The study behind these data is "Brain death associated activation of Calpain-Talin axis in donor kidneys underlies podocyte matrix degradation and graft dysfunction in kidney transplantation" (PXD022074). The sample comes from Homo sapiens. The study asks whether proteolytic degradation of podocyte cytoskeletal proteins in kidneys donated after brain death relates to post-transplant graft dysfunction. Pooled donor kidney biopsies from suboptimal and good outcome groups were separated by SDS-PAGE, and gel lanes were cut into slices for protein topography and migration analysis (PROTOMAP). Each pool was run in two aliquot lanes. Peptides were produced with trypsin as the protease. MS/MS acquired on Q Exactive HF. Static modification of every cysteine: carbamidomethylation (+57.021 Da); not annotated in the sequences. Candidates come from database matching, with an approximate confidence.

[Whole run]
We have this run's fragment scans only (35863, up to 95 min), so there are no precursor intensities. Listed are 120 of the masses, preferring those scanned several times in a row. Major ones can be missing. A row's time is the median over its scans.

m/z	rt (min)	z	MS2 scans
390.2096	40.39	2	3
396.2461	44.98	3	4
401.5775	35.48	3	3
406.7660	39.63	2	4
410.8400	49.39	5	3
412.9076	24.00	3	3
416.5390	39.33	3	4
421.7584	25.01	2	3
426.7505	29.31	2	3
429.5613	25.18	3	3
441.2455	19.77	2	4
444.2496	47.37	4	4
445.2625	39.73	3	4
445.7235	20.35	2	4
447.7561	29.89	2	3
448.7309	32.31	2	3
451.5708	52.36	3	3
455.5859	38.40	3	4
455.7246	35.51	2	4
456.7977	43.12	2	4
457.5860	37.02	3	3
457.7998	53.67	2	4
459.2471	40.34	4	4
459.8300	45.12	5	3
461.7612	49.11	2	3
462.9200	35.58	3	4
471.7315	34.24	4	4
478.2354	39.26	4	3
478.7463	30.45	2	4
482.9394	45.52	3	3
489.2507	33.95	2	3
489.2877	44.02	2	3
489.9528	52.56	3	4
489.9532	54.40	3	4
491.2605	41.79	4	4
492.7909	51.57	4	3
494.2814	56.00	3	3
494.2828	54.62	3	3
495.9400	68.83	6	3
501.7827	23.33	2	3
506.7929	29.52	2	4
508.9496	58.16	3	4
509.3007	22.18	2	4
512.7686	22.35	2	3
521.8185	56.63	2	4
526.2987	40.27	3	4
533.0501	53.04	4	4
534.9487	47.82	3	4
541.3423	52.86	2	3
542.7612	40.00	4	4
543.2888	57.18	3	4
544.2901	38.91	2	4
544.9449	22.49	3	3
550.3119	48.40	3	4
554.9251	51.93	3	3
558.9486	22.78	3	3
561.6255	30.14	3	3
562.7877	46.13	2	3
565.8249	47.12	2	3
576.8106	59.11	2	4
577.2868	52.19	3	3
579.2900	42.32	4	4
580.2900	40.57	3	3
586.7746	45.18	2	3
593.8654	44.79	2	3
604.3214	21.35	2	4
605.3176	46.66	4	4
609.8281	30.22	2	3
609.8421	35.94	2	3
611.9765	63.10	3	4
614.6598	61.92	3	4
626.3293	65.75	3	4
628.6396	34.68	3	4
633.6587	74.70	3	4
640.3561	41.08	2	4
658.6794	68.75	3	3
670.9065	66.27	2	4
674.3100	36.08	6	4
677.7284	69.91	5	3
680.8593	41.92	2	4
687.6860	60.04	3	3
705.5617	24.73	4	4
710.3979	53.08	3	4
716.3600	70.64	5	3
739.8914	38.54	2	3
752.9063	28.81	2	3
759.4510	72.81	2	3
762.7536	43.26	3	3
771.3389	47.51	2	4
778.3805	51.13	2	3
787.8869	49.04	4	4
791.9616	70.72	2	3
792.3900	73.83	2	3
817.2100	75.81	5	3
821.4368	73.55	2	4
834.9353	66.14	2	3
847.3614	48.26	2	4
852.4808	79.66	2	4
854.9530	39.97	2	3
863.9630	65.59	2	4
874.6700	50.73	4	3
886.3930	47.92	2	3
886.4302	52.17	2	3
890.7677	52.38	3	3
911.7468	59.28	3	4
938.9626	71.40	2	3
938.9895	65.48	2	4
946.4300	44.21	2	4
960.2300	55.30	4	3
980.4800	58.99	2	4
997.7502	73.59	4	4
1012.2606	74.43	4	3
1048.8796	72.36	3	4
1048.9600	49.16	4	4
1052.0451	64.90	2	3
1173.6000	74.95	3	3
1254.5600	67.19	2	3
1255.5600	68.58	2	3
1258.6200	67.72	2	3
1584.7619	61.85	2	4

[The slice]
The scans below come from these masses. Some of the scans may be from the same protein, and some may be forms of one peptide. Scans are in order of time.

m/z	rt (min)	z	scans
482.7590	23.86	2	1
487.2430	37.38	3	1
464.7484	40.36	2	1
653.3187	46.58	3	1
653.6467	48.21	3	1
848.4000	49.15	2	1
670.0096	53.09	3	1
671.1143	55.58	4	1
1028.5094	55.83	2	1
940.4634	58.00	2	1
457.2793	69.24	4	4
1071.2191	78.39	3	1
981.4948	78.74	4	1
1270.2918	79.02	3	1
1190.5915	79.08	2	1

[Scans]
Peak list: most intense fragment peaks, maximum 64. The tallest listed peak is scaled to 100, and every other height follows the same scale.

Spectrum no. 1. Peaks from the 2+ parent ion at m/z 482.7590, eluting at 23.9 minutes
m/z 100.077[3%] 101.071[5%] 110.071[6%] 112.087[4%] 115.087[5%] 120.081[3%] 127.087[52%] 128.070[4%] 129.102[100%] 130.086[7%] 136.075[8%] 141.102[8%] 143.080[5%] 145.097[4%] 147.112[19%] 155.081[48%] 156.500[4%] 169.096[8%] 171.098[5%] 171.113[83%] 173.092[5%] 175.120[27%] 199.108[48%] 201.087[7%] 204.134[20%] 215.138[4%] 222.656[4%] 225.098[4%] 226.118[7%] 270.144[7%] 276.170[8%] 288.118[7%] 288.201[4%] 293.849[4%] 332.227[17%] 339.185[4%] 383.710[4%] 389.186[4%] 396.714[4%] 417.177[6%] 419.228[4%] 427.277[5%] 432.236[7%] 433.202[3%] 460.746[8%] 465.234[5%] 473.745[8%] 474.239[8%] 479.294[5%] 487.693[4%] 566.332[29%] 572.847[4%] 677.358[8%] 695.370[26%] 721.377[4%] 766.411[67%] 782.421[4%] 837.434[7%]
Marked peaks:
129.102: y1-H2O
171.113: a2
766.411: y7
199.108: b2
566.332: y5
695.370: y6
204.134: y2
147.112: y1
332.227: y3
473.745: prec-H2O^2
474.239: prec-NH3^2
677.358: y6-H2O
276.170: internal FK
288.118: internal AES
201.087: internal AE
130.086: y1-NH3
270.144: b3
837.434: y8
479.294: y4
115.087: internal AA-CO
143.080: internal AA
173.092: internal AE-CO
128.070: b1
419.228: y8^2
383.710: y7^2
339.185: y6-H2O^2
120.081: Imm-F
100.077: a1
Call: [Delta:H(2)C(2)]-TAAESFKGK
Confidence in the match: 75%

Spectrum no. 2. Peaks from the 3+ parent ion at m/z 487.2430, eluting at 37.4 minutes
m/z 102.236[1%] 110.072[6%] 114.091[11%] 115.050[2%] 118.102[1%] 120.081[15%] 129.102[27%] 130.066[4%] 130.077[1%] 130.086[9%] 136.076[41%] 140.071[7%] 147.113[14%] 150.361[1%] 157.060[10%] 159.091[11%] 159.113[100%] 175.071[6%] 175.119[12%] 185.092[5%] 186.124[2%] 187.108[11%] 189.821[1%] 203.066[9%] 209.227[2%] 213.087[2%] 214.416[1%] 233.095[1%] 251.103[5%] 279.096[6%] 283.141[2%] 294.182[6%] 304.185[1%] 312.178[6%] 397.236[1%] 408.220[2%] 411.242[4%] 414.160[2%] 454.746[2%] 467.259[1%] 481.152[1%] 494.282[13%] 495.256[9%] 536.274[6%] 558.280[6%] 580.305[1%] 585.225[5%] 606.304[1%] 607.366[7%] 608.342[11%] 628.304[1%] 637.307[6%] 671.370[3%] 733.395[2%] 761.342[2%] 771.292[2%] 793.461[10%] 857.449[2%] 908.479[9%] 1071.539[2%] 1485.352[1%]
Marked peaks:
159.113: a2
136.076: Imm-Y
129.102: y1-H2O
120.081: Imm-F
147.113: y1
187.108: b2
608.342: y5
793.461: y7
908.479: y8
130.086: y1-NH3
495.256: y4
203.066: internal SD
175.071: internal SD-CO
279.096: internal DY
536.274: y9^2
294.182: y2
637.307: y11^2
251.103: internal DY-CO
186.124: internal GK
1071.539: y9
454.746: y8^2
408.220: y3
628.304: y11-H2O^2
397.236: y7^2
Call: SVSDYDGKLSNFK
Confidence in the match: 99%

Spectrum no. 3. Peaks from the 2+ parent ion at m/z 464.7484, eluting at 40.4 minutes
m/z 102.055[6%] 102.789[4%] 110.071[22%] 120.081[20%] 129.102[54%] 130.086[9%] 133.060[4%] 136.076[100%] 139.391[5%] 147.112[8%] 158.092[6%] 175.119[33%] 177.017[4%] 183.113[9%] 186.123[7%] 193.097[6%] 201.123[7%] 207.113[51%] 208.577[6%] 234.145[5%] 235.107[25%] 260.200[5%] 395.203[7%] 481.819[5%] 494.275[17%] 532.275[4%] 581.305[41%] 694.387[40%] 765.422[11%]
Marked peaks:
136.076: Imm-Y
207.113: a2
581.305: y5
694.387: y6
175.119: y1
235.107: b2
494.275: y4
765.422: y7
183.113: internal LS-H2O
395.203: y3
201.123: internal LS
158.092: y1-NH3
Call: YALSVGYR
Confidence in the match: 99%

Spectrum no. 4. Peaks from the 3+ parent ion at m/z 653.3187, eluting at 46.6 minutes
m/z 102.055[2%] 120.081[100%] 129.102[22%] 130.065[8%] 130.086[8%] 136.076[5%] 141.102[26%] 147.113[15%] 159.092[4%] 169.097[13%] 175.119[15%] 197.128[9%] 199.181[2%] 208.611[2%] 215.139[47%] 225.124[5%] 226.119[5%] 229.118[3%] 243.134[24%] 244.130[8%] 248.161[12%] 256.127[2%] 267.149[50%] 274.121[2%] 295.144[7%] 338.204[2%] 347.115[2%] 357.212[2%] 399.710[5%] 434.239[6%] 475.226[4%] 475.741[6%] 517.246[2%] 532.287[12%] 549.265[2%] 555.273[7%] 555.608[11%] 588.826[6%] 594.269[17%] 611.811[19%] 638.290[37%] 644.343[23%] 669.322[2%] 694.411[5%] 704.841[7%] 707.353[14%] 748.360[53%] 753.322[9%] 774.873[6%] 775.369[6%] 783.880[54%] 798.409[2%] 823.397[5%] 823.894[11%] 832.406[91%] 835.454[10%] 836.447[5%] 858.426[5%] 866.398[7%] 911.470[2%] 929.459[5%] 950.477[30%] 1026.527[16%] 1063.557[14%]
Marked peaks:
120.081: Imm-F
832.406: y15^2
783.880: y14^2
748.360: y13^2
267.149: a2
638.290: y5
141.102: internal PA-CO
611.811: y10^2
175.119: y1
169.097: internal PA
555.608: y15^3 M+1
823.894: y15-NH3^2
753.322: y6
866.398: y7
555.273: y15^3
295.144: b2
704.841: y12^2
775.369: y14-NH3^2
774.873: y14-H2O^2
823.397: y15-H2O^2
136.076: Imm-Y
475.226: y4
229.118: internal ID
256.127: internal PAS
669.322: y11^2
102.055: Imm-E
Call: FFPASADRTVIDYNGER
Confidence in the match: 99%
Likely co-fragmented peptide: ELIDKICWTK (2+, m/z 653.35): y1 147.113, b2 243.134, y2 248.161, y3 434.239, y4 594.269, y5 707.353, y6 835.454, y7 950.477, y8 1063.557

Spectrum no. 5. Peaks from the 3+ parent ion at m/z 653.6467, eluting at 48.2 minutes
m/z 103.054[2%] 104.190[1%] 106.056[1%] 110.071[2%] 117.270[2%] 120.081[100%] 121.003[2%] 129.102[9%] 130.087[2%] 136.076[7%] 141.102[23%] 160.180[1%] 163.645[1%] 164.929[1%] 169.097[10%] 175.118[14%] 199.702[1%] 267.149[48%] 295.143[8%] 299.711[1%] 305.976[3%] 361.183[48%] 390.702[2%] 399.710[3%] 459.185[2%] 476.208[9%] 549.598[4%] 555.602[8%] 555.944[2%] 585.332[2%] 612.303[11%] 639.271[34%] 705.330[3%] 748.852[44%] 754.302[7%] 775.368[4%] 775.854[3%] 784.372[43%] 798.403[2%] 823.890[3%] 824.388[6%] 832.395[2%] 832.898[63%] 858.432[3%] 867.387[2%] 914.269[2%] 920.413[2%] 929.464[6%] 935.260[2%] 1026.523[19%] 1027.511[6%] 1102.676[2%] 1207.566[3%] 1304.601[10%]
Compared with scan 4, this peptide measures about 0.98 Da heavier. The peaks in common include that scan's b2 and y1. Shifted by that mass, divided by the ion's charge: that scan's y4 to 476.208, y5 to 639.271, y6 to 754.302, y7 to 867.387, y10^2 to 612.303.
Marked peaks:
120.081: Imm-F
832.898: y15^2
361.183: y3
267.149: a2
748.852: y13^2
784.372: y14^2
639.271: y5
141.102: internal PA-CO
175.118: y1
612.303: y10^2
169.097: internal PA
476.208: y4
295.143: b2
555.602: y15^3
136.076: Imm-Y
754.302: y6
824.388: y15-NH3^2
775.368: y14-H2O^2
823.890: y15-H2O^2
705.330: y12^2
775.854: y14-NH3^2
459.185: y4-NH3
867.387: y7
Call: FFPASADRTVIDYN[Deamidated]GER
Confidence in the match: 99%

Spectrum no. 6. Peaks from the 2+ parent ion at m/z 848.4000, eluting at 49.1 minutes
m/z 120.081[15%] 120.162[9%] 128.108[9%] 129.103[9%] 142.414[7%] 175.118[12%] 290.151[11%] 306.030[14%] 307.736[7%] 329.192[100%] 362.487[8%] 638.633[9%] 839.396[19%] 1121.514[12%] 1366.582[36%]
Marked peaks: nothing assigned
Call: not identified

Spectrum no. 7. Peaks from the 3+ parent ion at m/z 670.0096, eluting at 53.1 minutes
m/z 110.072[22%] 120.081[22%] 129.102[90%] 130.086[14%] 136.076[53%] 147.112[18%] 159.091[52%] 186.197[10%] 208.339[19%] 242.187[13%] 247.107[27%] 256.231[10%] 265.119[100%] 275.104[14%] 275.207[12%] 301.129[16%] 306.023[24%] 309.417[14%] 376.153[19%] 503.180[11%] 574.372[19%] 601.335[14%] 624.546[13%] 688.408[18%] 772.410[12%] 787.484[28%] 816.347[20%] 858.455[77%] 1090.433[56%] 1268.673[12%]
Marked peaks:
265.119: a2
129.102: y1-H2O
858.455: y15^2
1090.433: b10-H2O
136.076: Imm-Y
159.091: Imm-W
787.484: y6
574.372: y4
376.153: b3-H2O
147.112: y1
688.408: y5
301.129: internal NW
601.335: y10^2
130.086: y1-NH3
275.104: b2-H2O
242.187: internal LK
772.410: y13^2
275.207: y2
Call: EYTAGREADDIVNWLKK
Confidence in the match: 99%

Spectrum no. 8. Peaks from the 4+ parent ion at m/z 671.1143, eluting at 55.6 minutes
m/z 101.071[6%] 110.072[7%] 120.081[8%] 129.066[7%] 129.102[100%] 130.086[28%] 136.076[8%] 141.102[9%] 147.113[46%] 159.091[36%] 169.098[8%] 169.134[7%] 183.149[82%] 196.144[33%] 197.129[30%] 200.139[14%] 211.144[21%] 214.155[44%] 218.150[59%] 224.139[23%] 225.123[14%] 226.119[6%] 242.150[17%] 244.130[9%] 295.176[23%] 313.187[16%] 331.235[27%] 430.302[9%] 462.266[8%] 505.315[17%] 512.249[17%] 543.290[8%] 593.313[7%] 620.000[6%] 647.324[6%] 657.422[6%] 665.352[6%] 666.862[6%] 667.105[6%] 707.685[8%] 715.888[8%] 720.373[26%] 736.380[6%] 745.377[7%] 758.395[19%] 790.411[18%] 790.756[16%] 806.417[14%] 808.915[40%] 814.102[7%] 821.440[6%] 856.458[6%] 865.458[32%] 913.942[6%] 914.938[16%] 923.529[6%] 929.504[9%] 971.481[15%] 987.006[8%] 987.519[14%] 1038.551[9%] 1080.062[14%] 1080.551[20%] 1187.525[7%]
Marked peaks:
129.102: y1-H2O
183.149: internal PI-CO
218.150: y2
147.113: y1
214.155: a2
808.915: y14^2
159.091: Imm-W
865.458: y15^2
130.086: y1-NH3
331.235: y3
720.373: y18^3
224.139: b2-H2O
295.176: b3-H2O
211.144: internal PI
758.395: b13^2
790.411: y20^3
505.315: b5-H2O
512.249: internal PIWD
242.150: b2
313.187: b3
225.123: b2-NH3
806.417: b7-H2O
1080.062: y18^2
200.139: y2-H2O
244.130: internal DK
929.504: y16^2
1038.551: y9
141.102: internal AP-CO
430.302: y4
169.098: internal AP
543.290: internal IWDK
715.888: y12^2
136.076: Imm-Y
987.006: y17^2
462.266: y8^2
110.072: Imm-H
814.102: y21^3
856.458: y15-H2O^2
665.352: y11^2
923.529: y8
666.862: prec-NH3^4
620.000: y16^3
657.422: y6
101.071: a1
Call: QLAPIWDKLGETYKDHENIVIAK
Confidence in the match: 99%

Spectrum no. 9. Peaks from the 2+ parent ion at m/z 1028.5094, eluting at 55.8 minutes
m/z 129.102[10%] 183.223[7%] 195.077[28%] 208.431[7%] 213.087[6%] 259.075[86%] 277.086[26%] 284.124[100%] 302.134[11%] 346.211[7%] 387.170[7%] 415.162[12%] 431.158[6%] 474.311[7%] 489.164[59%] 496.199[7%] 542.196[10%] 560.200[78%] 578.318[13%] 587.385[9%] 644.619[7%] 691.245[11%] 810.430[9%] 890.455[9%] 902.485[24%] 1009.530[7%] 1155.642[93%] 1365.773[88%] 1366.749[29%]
Marked peaks:
284.124: internal PDA
1155.642: y11
1365.773: y13
259.075: b2-H2O
560.200: b5
489.164: b4
277.086: b2
902.485: y8
578.318: y11^2
415.162: internal PDAM
691.245: b6
542.196: b5-H2O
129.102: y1-H2O
890.455: y17^2
587.385: y5
346.211: y3
474.311: y4
213.087: b2-CH4SO
431.158: internal M[Oxidation]PDA
Call: [Acetyl]-SM[Oxidation]PDAMPLPGVGEELKQAK
Confidence in the match: 99%

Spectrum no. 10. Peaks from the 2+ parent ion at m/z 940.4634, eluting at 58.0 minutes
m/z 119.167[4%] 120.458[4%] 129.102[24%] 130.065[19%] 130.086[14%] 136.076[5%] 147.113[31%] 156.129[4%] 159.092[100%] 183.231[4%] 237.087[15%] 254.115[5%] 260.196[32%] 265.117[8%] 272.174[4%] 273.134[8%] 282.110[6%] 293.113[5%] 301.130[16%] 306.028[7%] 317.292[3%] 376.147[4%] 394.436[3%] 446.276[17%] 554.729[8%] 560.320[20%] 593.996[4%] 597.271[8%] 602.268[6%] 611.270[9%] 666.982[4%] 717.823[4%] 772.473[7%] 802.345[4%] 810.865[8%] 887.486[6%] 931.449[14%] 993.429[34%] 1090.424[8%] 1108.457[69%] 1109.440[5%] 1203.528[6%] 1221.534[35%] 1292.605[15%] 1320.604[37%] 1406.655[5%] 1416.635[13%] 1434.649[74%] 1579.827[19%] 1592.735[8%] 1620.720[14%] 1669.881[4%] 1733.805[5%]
Against scan 7, the neutral mass is about 128.09 Da lighter. Recurring here: that scan's y1. Moved by the same mass: that scan's y4 to 446.276 (y3 here), y5 to 560.320 (y4 here).
Marked peaks:
159.092: Imm-W
1434.649: b13
1108.457: b10
1320.604: b12
1221.534: b11
993.429: b9
260.196: y2
147.113: y1
129.102: y1-H2O
560.320: y4
446.276: y3
301.130: internal NW
1292.605: a12
130.086: y1-NH3
931.449: prec-H2O^2
1620.720: b14
1416.635: b13-H2O
611.270: b11^2
1090.424: b10-H2O
273.134: internal NW-CO
554.729: b10^2
1592.735: a14
810.865: b14^2
265.117: a2
772.473: y6
1203.528: b11-H2O
602.268: b11-H2O^2
887.486: y7
1733.805: b15
293.113: b2
1406.655: a13
136.076: Imm-Y
802.345: b14-NH3^2
717.823: b13^2
376.147: b3-H2O
Call: EYTAGREADDIVNWLK
Confidence in the match: 99%

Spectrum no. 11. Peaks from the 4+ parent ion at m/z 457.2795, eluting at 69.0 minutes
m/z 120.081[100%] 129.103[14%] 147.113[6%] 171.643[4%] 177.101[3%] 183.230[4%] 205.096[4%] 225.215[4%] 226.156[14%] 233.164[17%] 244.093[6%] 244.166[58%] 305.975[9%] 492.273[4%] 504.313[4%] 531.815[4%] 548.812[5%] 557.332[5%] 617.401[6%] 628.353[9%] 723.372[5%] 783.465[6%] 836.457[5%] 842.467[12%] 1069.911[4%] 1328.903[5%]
Marked peaks:
120.081: Imm-F
244.166: y2
233.164: a2
129.103: y1-H2O
226.156: y2-H2O
617.401: y5
244.093: internal GGE
147.113: y1
783.465: y14^2
548.812: b10^2
504.313: y4
205.096: internal FG
492.273: b9^2
177.101: internal FG-CO
Call: IFGGEIKTHILLFLPK
Confidence in the match: 90%

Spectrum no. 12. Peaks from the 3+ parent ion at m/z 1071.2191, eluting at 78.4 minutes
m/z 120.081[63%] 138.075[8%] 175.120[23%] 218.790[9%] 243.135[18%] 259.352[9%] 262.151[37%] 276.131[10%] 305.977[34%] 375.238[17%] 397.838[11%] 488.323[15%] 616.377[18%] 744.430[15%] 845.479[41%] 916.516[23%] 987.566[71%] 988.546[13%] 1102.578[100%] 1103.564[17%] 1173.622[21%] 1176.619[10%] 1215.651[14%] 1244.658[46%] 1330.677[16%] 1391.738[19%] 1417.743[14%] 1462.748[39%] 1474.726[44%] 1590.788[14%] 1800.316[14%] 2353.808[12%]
Marked peaks:
1102.578: b9
987.566: y9
120.081: Imm-F
1244.658: b11
1474.726: y14
845.479: y7
1462.748: b13
262.151: y2
916.516: y8
175.120: y1
1173.622: b10
1391.738: b12
243.135: b2
616.377: y5
375.238: y3
1330.677: y12
744.430: y6
488.323: y4
1215.651: y11
1417.743: y13
276.131: internal QF
Call: LELAQYREVAAFAQFGSDLDAATQQLLSR
Confidence in the match: 99%

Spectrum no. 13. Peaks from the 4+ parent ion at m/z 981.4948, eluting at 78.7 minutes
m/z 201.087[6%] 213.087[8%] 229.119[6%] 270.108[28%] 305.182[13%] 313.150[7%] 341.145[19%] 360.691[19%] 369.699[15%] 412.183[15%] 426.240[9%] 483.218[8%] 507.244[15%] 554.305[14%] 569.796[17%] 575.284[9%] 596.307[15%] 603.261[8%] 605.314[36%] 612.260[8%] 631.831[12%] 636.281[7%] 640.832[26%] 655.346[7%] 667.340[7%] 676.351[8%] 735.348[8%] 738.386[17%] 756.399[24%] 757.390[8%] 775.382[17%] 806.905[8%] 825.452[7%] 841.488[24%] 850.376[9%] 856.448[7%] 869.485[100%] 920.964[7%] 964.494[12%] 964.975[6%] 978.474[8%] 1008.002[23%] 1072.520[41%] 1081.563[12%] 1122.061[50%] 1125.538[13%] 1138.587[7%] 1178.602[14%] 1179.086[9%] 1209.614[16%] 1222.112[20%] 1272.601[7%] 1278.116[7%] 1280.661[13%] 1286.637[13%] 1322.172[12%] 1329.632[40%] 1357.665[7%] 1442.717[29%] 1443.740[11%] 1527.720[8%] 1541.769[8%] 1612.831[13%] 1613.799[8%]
Marked peaks:
869.485: b9
1122.061: y21^2
1072.520: y20^2
1329.632: y12
605.314: b13^2
1442.717: y13
270.108: internal PDG
640.832: b14^2
756.399: b8
841.488: a9
1008.002: y19^2
1222.112: y23^2
341.145: internal PDGA
569.796: b12^2
775.382: b17-H2O^2
738.386: b8-H2O
1209.614: b13
596.307: b13-H2O^2
369.699: b8-H2O^2
412.183: internal PDGAA
507.244: y5
554.305: b6
1178.602: y22^2
1280.661: b14
1612.831: y15
305.182: y3
1286.637: y24^2
1125.538: y10
1081.563: b11
964.494: y18^2
1322.172: y25^2
631.831: b14-H2O^2
850.376: y8
426.240: b9-H2O^2
676.351: b15^2
735.348: y7
806.905: y15^2
978.474: y9
213.087: internal PD
483.218: internal PDGAAA
1541.769: y14
1138.587: b12
920.964: y17^2
1357.665: y26^2
1272.601: y11
856.448: y16^2
667.340: b15-H2O^2
655.346: b7
636.281: y6
1278.116: y24-NH3^2
229.119: internal VE
201.087: internal AE
Call: RTGPAATTLPDGAAAESLVESSEVAVIGFFKDVESDSAK
Confidence in the match: 99%

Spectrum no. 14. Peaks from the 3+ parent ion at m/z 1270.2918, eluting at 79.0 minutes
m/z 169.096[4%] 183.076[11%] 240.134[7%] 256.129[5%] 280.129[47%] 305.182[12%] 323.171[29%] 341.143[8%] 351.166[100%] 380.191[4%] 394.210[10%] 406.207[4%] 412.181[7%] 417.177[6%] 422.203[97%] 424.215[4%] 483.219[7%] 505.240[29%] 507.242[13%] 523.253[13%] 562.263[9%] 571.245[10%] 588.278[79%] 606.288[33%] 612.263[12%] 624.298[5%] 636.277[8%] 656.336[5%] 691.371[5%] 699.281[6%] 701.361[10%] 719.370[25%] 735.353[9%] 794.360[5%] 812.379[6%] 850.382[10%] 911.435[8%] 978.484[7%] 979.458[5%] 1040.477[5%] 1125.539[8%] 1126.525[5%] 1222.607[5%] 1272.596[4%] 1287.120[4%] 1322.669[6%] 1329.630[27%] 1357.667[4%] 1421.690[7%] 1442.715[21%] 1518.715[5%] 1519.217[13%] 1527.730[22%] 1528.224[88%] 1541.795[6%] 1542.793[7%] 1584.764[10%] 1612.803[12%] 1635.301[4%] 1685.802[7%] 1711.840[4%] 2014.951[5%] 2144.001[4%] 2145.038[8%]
Marked peaks: nothing assigned
Call: no confident match

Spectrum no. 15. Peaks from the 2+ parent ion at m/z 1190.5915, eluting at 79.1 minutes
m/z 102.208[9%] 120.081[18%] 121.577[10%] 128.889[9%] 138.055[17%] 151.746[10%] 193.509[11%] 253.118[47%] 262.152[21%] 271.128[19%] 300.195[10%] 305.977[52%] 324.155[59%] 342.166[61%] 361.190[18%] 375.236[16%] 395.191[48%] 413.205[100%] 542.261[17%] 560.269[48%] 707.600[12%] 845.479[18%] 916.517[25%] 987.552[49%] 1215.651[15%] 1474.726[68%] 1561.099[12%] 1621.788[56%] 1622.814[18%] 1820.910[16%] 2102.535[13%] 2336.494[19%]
Compared with scan 12, the neutral mass is about 831.47 Da lighter. The peaks in common include scan 12's y2, y3, y7, y8, y9, y11 and y14. Moved by the same mass: scan 12's b12 to 560.269 (b5 here).
Marked peaks:
413.205: b4
1474.726: y14
342.166: b3
324.155: b3-H2O
1621.788: y15
987.552: y9
560.269: b5
395.191: b4-H2O
253.118: b2-H2O
916.517: y8
262.152: y2
271.128: b2
845.479: y7
120.081: Imm-F
542.261: b5-H2O
375.236: y3
1820.910: y17
1215.651: y11
Call: [Acetyl]-EVAAFAQFGSDLDAATQQLLSR
Confidence in the match: 75%

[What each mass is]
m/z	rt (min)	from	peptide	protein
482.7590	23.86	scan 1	[Delta:H(2)C(2)]-TAAESFKGK (uncertain)	P4HB, if the peptide is right
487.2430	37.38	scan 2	SVSDYDGKLSNFK	P4HB
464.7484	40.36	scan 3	YALSVGYR	AKR1A1
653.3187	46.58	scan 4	FFPASADRTVIDYNGER	P4HB
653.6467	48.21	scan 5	FFPASADRTVIDYN[Deamidated]GER	P4HB
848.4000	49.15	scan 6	unlabelled	-
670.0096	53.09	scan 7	EYTAGREADDIVNWLKK	P4HB
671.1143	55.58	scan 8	QLAPIWDKLGETYKDHENIVIAK	P4HB
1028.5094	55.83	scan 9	[Acetyl]-SM[Oxidation]PDAMPLPGVGEELKQAK	AHCYL1
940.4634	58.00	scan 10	EYTAGREADDIVNWLK	P4HB
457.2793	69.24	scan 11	IFGGEIKTHILLFLPK	P4HB
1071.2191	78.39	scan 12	LELAQYREVAAFAQFGSDLDAATQQLLSR	ATP5F1A
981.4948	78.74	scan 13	RTGPAATTLPDGAAAESLVESSEVAVIGFFKDVESDSAK	P4HB
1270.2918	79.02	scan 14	unlabelled	-
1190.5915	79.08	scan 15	[Acetyl]-EVAAFAQFGSDLDAATQQLLSR (uncertain)	ATP5F1A, if the peptide is right

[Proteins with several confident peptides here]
- Scans 2, 4, 5, 7, 8, 10, 11 and 13: 7 peptides of Protein disulfide-isomerase (P4HB, P07237). These scans cover residues 115-170, 248-276, 402-424 and 445-461 of its 508 residues. Scan 1 may belong here too.